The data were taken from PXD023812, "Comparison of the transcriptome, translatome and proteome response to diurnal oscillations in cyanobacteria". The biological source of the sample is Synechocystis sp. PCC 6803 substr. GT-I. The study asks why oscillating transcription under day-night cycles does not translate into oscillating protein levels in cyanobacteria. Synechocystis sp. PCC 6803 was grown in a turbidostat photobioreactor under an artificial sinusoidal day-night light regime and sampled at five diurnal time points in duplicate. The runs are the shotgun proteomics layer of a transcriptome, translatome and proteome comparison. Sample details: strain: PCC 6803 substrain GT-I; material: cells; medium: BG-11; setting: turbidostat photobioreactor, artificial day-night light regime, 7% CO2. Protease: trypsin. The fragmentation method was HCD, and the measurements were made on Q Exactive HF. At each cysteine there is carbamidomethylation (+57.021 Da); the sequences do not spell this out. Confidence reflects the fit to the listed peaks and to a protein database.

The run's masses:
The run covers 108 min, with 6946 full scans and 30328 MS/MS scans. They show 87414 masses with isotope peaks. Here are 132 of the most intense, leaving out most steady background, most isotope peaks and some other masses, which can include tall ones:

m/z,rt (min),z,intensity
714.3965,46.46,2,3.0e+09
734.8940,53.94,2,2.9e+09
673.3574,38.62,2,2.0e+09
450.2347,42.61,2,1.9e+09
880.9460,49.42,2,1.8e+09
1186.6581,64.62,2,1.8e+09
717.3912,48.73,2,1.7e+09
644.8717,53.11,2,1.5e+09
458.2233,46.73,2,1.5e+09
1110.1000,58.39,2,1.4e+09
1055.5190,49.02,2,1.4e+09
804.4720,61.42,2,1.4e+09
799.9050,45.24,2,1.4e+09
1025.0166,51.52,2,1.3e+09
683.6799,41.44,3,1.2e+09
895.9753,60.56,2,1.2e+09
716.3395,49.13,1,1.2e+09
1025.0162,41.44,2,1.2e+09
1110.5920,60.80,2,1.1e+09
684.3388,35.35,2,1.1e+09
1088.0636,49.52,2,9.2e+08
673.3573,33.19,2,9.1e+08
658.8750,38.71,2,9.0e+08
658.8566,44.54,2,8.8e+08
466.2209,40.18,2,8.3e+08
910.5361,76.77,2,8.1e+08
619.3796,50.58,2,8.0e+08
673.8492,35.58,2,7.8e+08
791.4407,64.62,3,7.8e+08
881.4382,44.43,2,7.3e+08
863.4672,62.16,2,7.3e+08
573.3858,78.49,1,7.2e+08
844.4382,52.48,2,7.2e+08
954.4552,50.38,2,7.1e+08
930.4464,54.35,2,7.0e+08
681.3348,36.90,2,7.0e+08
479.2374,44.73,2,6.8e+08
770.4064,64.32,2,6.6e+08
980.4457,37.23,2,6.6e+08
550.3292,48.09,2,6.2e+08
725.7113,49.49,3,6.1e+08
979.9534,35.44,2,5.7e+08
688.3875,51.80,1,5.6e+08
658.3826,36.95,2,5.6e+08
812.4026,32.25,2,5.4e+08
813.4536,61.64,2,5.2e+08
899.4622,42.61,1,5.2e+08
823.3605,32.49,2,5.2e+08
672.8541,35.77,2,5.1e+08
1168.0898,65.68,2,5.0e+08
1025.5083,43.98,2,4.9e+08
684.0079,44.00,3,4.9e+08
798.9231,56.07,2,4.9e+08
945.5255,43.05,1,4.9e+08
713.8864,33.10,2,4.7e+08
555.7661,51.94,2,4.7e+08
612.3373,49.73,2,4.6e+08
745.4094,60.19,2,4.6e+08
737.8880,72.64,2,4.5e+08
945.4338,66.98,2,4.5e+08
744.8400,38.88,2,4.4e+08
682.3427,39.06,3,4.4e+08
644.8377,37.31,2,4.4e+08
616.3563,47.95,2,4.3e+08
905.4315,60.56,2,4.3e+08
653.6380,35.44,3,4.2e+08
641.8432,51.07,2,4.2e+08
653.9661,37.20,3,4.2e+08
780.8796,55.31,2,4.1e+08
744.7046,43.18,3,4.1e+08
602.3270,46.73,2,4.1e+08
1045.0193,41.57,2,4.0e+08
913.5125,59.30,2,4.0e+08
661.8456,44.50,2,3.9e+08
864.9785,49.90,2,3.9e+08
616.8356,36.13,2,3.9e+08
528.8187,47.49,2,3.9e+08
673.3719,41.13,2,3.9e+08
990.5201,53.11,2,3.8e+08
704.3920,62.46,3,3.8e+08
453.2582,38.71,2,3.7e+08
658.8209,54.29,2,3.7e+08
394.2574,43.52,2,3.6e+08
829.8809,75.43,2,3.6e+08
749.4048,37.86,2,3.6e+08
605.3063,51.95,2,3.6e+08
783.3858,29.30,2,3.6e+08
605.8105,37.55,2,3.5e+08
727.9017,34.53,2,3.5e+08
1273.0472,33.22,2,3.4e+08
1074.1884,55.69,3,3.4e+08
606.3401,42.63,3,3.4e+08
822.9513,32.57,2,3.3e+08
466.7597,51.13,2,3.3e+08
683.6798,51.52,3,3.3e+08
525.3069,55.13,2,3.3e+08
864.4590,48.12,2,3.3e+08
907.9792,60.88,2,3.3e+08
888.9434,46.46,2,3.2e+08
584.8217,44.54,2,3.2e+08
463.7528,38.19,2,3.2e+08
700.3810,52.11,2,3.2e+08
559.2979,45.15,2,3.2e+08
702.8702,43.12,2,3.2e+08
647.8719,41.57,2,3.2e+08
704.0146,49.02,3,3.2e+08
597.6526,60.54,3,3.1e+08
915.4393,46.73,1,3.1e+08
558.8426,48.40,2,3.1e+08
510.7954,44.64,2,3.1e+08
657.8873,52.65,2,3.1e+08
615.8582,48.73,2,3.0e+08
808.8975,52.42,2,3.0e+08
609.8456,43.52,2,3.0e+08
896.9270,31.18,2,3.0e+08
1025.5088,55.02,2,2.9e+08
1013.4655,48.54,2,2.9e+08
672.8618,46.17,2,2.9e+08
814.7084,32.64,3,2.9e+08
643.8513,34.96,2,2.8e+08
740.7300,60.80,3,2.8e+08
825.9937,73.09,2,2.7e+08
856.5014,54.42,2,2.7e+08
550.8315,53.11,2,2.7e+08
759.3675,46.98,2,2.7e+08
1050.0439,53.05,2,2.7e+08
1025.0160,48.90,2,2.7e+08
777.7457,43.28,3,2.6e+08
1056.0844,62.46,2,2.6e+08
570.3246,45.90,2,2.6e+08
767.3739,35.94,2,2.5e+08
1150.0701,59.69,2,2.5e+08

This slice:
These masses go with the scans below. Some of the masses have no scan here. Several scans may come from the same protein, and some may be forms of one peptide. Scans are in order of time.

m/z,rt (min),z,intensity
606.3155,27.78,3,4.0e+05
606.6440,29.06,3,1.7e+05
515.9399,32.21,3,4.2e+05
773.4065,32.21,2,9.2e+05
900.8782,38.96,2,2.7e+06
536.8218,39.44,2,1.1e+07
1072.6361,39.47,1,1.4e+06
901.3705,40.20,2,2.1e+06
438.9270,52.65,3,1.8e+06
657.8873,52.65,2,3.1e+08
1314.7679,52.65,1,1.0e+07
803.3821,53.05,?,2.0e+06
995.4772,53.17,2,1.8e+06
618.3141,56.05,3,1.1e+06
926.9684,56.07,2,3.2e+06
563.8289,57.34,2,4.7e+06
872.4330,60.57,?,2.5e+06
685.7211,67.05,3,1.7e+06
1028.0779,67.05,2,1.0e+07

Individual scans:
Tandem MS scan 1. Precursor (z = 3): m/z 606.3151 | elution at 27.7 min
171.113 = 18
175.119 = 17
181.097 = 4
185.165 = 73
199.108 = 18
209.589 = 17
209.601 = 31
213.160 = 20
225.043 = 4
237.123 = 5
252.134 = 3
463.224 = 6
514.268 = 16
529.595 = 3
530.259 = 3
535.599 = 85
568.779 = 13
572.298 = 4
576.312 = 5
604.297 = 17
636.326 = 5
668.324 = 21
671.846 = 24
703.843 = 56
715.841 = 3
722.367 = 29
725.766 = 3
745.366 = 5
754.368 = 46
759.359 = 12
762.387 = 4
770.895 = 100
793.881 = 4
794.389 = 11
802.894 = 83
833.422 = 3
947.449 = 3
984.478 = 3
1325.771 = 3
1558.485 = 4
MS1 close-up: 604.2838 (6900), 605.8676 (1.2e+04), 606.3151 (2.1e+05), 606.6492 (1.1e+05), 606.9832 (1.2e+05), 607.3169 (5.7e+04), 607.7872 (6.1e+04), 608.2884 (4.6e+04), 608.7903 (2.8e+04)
Call: VIPTAQATNLTM[+15.9949]NRDR
Probability: 0.90
Close rivals: nothing close
Source protein: Formate-dependent phosphoribosylglycinamide formyltransferase (purT, Q55336)
Fragment ions: 171.113 (int PT-CO), 175.119 (y(1)), 181.097 (int PT-H2O), 185.165 (a(2)), 199.108 (int PT), 213.160 (b(2)), 535.599 (y(14)^3+), 568.779 (y(9)^2+), 572.298 (y(10)-CH4SO^2+), 604.297 (y(10)^2+), 636.326 (y(11)-CH4SO^2+), 668.324 (y(11)^2+), 671.846 (y(12)-CH4SO^2+), 703.843 (y(12)^2+), 722.367 (y(13)-CH4SO^2+), 745.366 (y(13)-H2O^2+), 754.368 (y(13)^2+), 770.895 (y(14)-CH4SO^2+), 794.389 (y(14)-NH3^2+), 802.894 (y(14)^2+)

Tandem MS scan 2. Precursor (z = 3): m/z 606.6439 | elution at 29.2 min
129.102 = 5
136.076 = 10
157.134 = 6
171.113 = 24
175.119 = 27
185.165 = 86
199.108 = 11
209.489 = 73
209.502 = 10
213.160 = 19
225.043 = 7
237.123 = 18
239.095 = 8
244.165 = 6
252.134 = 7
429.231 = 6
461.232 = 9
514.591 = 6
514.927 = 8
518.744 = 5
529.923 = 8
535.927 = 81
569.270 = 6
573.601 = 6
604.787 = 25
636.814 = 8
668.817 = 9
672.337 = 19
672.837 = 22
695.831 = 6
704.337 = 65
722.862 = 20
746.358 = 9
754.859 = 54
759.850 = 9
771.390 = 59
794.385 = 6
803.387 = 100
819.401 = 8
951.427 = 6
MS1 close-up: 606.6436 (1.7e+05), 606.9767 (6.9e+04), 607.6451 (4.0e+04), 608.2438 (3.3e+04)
Relative to scan 1, the neutral mass is about 0.99 Da heavier. The peaks in common include that scan's b(2) and y(1). Moved by the same mass, divided by the ion's charge: that scan's y(9)^2+ to 569.270, y(10)^2+ to 604.787, y(11)^2+ to 668.817, y(12)^2+ to 704.337, y(13)^2+ to 754.859.
Call: VIPTAQATN[+0.9840]LTM[+15.9949]NRDR
Probability: 0.90
Close rivals: VIPTAQATNLTM[+15.9949]N[+0.9840]RDR (prob. 0.10)
The doubt is over which residue is modified.
Source protein: Formate-dependent phosphoribosylglycinamide formyltransferase (purT, Q55336)
Fragment ions under the best match: 171.113 (int PT-CO), 175.119 (y(1)), 185.165 (a(2)), 199.108 (int PT), 213.160 (b(2)), 429.231 (y(7)-CH4SO^2+), 461.232 (y(7)^2+), 518.744 (y(8)^2+), 535.927 (y(14)^3+), 569.270 (y(9)^2+), 604.787 (y(10)^2+), 636.814 (y(11)-CH4SO^2+), 668.817 (y(11)^2+), 672.337 (y(12)-CH4SO^2+), 672.837 (y(12)-CH4SO^2+ 13C), 704.337 (y(12)^2+), 722.862 (y(13)-CH4SO^2+), 754.859 (y(13)^2+), 771.390 (y(14)-CH4SO^2+), 794.385 (y(14)-H2O^2+), 803.387 (y(14)^2+)

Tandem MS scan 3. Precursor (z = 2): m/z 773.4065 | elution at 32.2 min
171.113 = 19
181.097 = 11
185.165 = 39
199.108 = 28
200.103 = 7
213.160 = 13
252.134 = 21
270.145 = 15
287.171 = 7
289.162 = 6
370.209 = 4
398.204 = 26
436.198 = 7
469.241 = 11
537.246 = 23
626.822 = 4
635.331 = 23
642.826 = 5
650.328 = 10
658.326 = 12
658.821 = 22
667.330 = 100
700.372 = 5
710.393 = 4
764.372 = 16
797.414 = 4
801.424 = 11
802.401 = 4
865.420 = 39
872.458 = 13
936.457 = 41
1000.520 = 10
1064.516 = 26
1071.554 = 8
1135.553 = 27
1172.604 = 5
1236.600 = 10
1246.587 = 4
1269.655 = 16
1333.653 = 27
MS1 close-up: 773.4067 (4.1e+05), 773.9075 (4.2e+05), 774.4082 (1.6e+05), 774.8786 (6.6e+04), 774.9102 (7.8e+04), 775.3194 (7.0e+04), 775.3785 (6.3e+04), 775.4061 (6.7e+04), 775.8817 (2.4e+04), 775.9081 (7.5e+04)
Call: VIPTAQATNLTM[+15.9949]NR
Probability: 0.99
Close rivals: nothing close
Source protein: Formate-dependent phosphoribosylglycinamide formyltransferase (purT, Q55336)
Fragment ions: 171.113 (int PT-CO), 181.097 (int PT-H2O), 185.165 (a(2)), 199.108 (int PT), 200.103 (int AQ), 213.160 (b(2)), 252.134 (int PTA-H2O), 270.145 (int PTA), 289.162 (y(2)), 398.204 (int PTAQ), 436.198 (y(3)), 469.241 (int PTAQA), 537.246 (y(4)), 635.331 (y(12)-CH4SO^2+), 650.328 (y(5)), 658.326 (y(12)-H2O^2+), 658.821 (y(12)-NH3^2+), 667.330 (y(12)^2+), 700.372 (y(6)-CH4SO), 764.372 (y(6)), 801.424 (y(7)-CH4SO), 865.420 (y(7)), 872.458 (y(8)-CH4SO), 936.457 (y(8)), 1000.520 (y(9)-CH4SO), 1064.516 (y(9)), 1071.554 (y(10)-CH4SO), 1135.553 (y(10)), 1172.604 (y(11)-CH4SO), 1236.600 (y(11)), 1269.655 (y(12)-CH4SO), 1333.653 (y(12))

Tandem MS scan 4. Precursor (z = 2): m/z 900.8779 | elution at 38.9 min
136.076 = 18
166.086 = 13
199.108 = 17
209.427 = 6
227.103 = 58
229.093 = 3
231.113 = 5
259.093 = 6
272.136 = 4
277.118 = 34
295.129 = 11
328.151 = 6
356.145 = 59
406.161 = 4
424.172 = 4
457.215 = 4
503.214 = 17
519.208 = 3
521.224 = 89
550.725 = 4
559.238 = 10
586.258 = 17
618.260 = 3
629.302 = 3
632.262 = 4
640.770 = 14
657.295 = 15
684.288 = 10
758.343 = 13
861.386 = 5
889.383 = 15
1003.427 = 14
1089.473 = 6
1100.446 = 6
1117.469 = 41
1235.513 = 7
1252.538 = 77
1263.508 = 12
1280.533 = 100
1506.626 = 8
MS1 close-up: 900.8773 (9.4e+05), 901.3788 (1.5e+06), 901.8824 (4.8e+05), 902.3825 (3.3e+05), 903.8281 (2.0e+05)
Call: RDNAEATMNNYPEEF
Probability: 0.99
Close rivals: nothing close
Source protein: Single-stranded DNA-binding protein 1 (ssb, Q55499)
Fragment ions: 136.076 (imm(Y)), 166.086 (y(1)), 199.108 (int PE-CO), 227.103 (int PE), 229.093 (int NN), 259.093 (int EE), 272.136 (b(2)), 277.118 (y(2)-H2O), 295.129 (y(2)), 356.145 (int PEE), 406.161 (y(3)-H2O), 424.172 (y(3)), 457.215 (b(4)), 503.214 (y(4)-H2O), 519.208 (int YPEE), 521.224 (y(4)), 550.725 (b(10)-NH3^2+), 559.238 (b(10)^2+), 586.258 (b(5)), 629.302 (a(6)), 632.262 (b(11)-NH3^2+), 640.770 (b(11)^2+), 657.295 (b(6)), 684.288 (y(5)), 758.343 (b(7)), 861.386 (a(8)), 889.383 (b(8)), 1003.427 (b(9)), 1089.473 (a(10)), 1100.446 (b(10)-NH3), 1117.469 (b(10)), 1252.538 (a(11)), 1263.508 (b(11)-NH3), 1280.533 (b(11)), 1506.626 (b(13))

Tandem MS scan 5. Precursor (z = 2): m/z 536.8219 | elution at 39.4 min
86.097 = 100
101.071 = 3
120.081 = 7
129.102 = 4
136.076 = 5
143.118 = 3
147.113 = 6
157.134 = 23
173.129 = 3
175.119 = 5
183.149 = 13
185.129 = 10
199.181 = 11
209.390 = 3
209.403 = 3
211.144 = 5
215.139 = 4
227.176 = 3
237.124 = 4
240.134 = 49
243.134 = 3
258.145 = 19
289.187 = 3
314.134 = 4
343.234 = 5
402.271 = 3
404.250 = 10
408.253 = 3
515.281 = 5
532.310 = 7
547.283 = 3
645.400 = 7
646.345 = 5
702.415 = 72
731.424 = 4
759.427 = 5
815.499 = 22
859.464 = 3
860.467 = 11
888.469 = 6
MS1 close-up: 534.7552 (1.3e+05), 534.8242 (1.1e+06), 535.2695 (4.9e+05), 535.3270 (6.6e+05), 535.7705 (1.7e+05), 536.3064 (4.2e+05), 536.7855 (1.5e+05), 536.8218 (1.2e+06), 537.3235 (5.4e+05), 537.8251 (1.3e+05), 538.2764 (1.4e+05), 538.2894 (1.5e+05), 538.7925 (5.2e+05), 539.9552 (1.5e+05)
Call: GSLIGIQGSLK
Probability: 0.99
Close rivals: nothing close
Source protein: Single-stranded DNA-binding protein 1 (ssb, Q55499)
Fragment ions: 86.097 (imm(L/I)), 101.071 (imm(Q)), 129.102 (y(1)-H2O), 147.113 (y(1)), 199.181 (int LI-CO), 227.176 (int LI), 240.134 (b(3)-H2O), 258.145 (b(3)), 404.250 (y(4)), 408.253 (y(8)^2+), 515.281 (y(5)-NH3), 532.310 (y(5)), 702.415 (y(7)), 815.499 (y(8))

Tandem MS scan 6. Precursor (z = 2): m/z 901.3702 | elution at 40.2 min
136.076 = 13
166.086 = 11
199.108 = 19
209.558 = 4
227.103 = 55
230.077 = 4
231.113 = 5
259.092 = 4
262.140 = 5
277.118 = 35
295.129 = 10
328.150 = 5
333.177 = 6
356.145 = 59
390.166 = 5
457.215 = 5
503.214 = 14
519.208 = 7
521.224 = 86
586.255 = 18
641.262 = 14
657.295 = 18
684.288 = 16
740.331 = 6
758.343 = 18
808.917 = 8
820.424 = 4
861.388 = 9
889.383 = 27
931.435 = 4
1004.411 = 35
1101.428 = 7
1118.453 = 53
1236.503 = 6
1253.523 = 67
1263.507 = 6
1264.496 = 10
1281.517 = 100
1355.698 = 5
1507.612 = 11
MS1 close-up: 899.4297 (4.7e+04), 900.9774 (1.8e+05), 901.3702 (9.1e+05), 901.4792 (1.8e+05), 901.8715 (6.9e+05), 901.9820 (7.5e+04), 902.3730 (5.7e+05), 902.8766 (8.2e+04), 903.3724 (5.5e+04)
Relative to scan 4, the neutral mass is about 0.98 Da heavier. The peaks in common include scan 4's b(5), b(6), b(7), b(8), y(1), y(2), y(4) and y(5). Moved by the same mass, divided by the ion's charge: scan 4's b(9) to 1004.411, b(10) to 1118.453, b(11) to 1281.517, b(11)^2+ to 641.262, b(13) to 1507.612.
Call: RDNAEATMN[+0.9840]NYPEEF
Probability: 0.95
Close rivals: nothing close
Source protein: Single-stranded DNA-binding protein 1 (ssb, Q55499)
Fragment ions: 136.076 (imm(Y)), 166.086 (y(1)), 199.108 (int PE-CO), 227.103 (int PE), 230.077 (int DN), 259.092 (int EE), 277.118 (y(2)-H2O), 295.129 (y(2)), 356.145 (int PEE), 390.166 (int YPE), 457.215 (b(4)), 503.214 (y(4)-H2O), 519.208 (int YPEE), 521.224 (y(4)), 586.255 (b(5)), 641.262 (b(11)^2+), 657.295 (b(6)), 684.288 (y(5)), 740.331 (b(7)-H2O), 758.343 (b(7)), 861.388 (a(8)), 889.383 (b(8)), 1004.411 (b(9)), 1101.428 (b(10)-NH3), 1118.453 (b(10)), 1253.523 (a(11)), 1263.507 (b(11)-H2O), 1264.496 (b(11)-NH3), 1281.517 (b(11)), 1507.612 (b(13))

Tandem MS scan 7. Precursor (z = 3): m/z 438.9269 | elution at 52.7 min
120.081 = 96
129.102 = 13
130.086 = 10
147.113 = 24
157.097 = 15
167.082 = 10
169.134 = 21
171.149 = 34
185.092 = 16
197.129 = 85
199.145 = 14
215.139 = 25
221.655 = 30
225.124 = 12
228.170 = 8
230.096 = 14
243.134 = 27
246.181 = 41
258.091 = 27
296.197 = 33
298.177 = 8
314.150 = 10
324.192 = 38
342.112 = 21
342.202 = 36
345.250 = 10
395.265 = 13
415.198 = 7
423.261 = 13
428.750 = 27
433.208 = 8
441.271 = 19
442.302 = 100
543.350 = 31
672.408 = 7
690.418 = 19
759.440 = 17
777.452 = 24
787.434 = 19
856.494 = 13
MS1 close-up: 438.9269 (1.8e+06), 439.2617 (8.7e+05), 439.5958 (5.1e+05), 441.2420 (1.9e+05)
Call: ELVVPSFTPVVK
Probability: 0.99
Close rivals: nothing close
Source protein: Phycobiliprotein ApcE (apcE, Q55544)
Fragment ions: 120.081 (imm(F)), 129.102 (y(1)-H2O), 130.086 (y(1)-NH3), 147.113 (y(1)), 157.097 (int PS-CO), 167.082 (int PS-H2O), 169.134 (int VP-CO), 171.149 (int VV-CO), 185.092 (int PS), 197.129 (int VP), 199.145 (int VV), 215.139 (a(2)), 221.655 (y(4)^2+), 225.124 (b(2)-H2O), 228.170 (y(2)-H2O), 243.134 (b(2)), 246.181 (y(2)), 296.197 (int VVP), 298.177 (int TPV), 324.192 (b(3)-H2O), 342.202 (b(3)), 345.250 (y(3)), 423.261 (b(4)-H2O), 428.750 (y(8)-H2O^2+), 433.208 (int PSFT), 441.271 (b(4)), 442.302 (y(4)), 543.350 (y(5)), 672.408 (y(6)-H2O), 690.418 (y(6)), 759.440 (y(7)-H2O), 777.452 (y(7)), 856.494 (y(8)-H2O)

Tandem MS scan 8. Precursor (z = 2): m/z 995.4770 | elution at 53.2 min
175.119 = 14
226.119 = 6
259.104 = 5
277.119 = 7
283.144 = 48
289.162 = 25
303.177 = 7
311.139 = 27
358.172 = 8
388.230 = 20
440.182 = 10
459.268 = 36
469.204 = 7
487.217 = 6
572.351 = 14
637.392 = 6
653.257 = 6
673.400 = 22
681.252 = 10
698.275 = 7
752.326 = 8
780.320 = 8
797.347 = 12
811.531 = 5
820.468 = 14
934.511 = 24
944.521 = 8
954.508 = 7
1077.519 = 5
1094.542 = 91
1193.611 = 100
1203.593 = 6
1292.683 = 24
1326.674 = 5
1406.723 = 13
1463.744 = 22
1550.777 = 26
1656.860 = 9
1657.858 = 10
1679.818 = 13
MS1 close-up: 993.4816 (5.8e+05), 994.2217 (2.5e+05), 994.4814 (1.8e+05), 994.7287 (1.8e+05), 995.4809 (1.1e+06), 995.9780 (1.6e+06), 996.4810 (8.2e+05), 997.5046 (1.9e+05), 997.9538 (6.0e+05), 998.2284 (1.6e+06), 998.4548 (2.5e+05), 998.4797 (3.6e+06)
Call: YFESGNVVCNFTLAVNR
Probability: 0.99
Close rivals: nothing close
Source protein: Single-stranded DNA-binding protein 1 (ssb, Q55499)
Fragment ions: 175.119 (y(1)), 259.104 (int SGN), 277.119 (int FE), 283.144 (a(2)), 289.162 (y(2)), 311.139 (b(2)), 358.172 (int SGNV), 388.230 (y(3)), 440.182 (b(3)), 459.268 (y(4)), 572.351 (y(5)), 673.400 (y(6)), 681.252 (b(6)-NH3), 698.275 (b(6)), 780.320 (b(7)-NH3), 797.347 (b(7)), 820.468 (y(7)), 934.511 (y(8)), 1077.519 (y(9)-NH3), 1094.542 (y(9)), 1193.611 (y(10)), 1292.683 (y(11)), 1406.723 (y(12)), 1463.744 (y(13)), 1550.777 (y(14)), 1679.818 (y(15))

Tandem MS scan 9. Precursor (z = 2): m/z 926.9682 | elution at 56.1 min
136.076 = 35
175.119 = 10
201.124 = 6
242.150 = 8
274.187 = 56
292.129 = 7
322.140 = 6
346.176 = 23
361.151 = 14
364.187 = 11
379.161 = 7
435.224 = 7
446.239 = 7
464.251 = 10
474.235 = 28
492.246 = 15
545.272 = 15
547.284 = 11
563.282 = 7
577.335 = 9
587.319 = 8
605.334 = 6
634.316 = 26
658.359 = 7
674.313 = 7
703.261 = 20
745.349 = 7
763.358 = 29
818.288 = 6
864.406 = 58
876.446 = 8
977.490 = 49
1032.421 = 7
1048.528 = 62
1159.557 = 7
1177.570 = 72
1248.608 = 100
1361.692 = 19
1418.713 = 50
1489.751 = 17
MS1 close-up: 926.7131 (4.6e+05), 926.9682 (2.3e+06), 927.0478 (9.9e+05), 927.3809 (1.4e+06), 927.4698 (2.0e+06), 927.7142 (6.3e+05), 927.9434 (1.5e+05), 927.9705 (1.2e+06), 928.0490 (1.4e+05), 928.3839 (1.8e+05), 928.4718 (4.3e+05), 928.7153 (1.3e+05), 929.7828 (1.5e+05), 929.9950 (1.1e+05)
Call: LSYAGLAEALTESGTDVR
Probability: 0.99
Close rivals: nothing close
Source protein: Formate-dependent phosphoribosylglycinamide formyltransferase (purT, Q55336)
Fragment ions: 136.076 (imm(Y)), 175.119 (y(1)), 201.124 (b(2)), 242.150 (int AGL), 274.187 (y(2)), 292.129 (int YAG), 322.140 (int SYA), 346.176 (b(3)-H2O), 364.187 (b(3)), 379.161 (int SYAG), 435.224 (b(4)), 464.251 (a(5)), 474.235 (b(5)-H2O), 492.246 (b(5)), 547.284 (y(5)), 577.335 (a(6)), 587.319 (b(6)-H2O), 605.334 (b(6)), 634.316 (y(6)), 658.359 (b(7)-H2O), 745.349 (y(7)-H2O), 763.358 (y(7)), 864.406 (y(8)), 876.446 (b(9)), 977.490 (y(9)), 1048.528 (y(10)), 1159.557 (y(11)-H2O), 1177.570 (y(11)), 1248.608 (y(12)), 1361.692 (y(13)), 1418.713 (y(14)), 1489.751 (y(15))

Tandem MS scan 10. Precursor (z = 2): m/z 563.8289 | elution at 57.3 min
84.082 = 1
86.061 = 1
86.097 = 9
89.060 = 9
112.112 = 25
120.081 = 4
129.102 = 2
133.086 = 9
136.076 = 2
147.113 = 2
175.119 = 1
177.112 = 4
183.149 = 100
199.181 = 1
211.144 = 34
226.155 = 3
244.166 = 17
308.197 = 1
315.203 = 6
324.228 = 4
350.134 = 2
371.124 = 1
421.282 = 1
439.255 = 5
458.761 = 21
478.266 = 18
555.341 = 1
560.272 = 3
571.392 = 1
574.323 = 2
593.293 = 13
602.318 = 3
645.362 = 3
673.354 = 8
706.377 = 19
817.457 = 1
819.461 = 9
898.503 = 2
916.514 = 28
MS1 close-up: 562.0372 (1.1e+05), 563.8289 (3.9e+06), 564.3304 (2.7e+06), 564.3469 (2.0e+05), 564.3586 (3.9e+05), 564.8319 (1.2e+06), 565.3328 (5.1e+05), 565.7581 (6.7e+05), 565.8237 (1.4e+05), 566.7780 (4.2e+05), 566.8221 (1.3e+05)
Call: IPPAKPGGHPR
Probability: 0.25
Close rivals: nothing close
Source protein: Transposase (sll1791, P73333), if the peptide is right
Fragment ions: 84.082 (imm(K-NH3)), 86.097 (imm(L/I)), 175.119 (y(1)), 183.149 (a(2)), 211.144 (b(2)), 226.155 (int KP), 308.197 (b(3)), 458.761 (y(9)^2+), 819.461 (y(8)), 916.514 (y(9))

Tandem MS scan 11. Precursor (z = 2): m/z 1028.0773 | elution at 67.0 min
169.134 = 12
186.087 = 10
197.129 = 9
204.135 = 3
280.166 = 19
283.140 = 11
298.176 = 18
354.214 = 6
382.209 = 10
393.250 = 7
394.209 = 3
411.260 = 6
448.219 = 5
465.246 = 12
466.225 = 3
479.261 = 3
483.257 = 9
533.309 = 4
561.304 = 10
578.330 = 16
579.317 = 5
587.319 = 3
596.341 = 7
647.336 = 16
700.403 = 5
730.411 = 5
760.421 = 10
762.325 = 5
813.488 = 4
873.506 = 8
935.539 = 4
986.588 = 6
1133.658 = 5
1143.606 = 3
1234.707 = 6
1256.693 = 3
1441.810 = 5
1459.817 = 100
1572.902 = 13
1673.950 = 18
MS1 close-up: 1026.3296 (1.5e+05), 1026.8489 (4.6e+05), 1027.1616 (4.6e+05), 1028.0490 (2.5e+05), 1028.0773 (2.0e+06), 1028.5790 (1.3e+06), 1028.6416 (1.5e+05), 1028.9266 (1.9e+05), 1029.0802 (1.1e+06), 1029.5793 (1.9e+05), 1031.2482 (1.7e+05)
Call: ANPVTLPQTFLLLGSGELGK
Probability: 0.99
Close rivals: nothing close
Source protein: Formate-dependent phosphoribosylglycinamide formyltransferase (purT, Q55336)
Fragment ions: 169.134 (int PV-CO), 186.087 (b(2)), 197.129 (int PV), 204.135 (y(2)), 280.166 (int PVT-H2O), 283.140 (b(3)), 298.176 (int PVT), 354.214 (a(4)), 382.209 (b(4)), 411.260 (int PVTL), 465.246 (b(5)-H2O), 466.225 (b(5)-NH3), 483.257 (b(5)), 578.330 (b(6)-H2O), 579.317 (b(6)-NH3), 587.319 (int PQTFL), 596.341 (b(6)), 647.336 (y(7)), 700.403 (int PQTFLL), 730.411 (y(14)^2+), 760.421 (y(8)), 873.506 (y(9)), 935.539 (y(18)^2+), 986.588 (y(10)), 1133.658 (y(11)), 1234.707 (y(12)), 1441.810 (y(14)-H2O), 1459.817 (y(14)), 1572.902 (y(15)), 1673.950 (y(16))

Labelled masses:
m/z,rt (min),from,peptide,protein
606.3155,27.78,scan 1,VIPTAQATNLTM[+15.9949]NRDR,purT
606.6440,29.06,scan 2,VIPTAQATN[+0.9840]LTM[+15.9949]NRDR (site uncertain),purT
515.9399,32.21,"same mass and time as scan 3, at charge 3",VIPTAQATNLTM[+15.9949]NR,purT
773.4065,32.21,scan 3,VIPTAQATNLTM[+15.9949]NR,purT
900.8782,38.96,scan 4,RDNAEATMNNYPEEF,ssb
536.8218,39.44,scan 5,GSLIGIQGSLK,ssb
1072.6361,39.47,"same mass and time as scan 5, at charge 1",GSLIGIQGSLK,ssb
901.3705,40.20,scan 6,RDNAEATMN[+0.9840]NYPEEF,ssb
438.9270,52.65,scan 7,ELVVPSFTPVVK,apcE
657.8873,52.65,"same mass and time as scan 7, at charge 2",ELVVPSFTPVVK,apcE
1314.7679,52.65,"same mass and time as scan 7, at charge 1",ELVVPSFTPVVK,apcE
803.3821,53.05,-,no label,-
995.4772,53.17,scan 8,YFESGNVVCNFTLAVNR,ssb
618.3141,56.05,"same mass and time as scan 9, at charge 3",LSYAGLAEALTESGTDVR,purT
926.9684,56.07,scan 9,LSYAGLAEALTESGTDVR,purT
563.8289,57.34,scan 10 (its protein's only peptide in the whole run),IPPAKPGGHPR (only a guess),"Transposase (P73333), if the peptide is right (rests on one peptide)"
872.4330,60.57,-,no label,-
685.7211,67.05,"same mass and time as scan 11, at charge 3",ANPVTLPQTFLLLGSGELGK,purT
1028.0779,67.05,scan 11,ANPVTLPQTFLLLGSGELGK,purT

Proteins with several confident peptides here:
- Scans 1, 2, 3, 9 and 11: 4 peptides of Formate-dependent phosphoribosylglycinamide formyltransferase (purT, Q55336). These scans cover residues 2-21, 97-112 and 332-349 of its 391 residues.
- Scans 4, 5, 6 and 8: 3 peptides of Single-stranded DNA-binding protein 1 (ssb, Q55499). These scans cover residues 20-36, 67-77 and 107-121 of its 121 residues.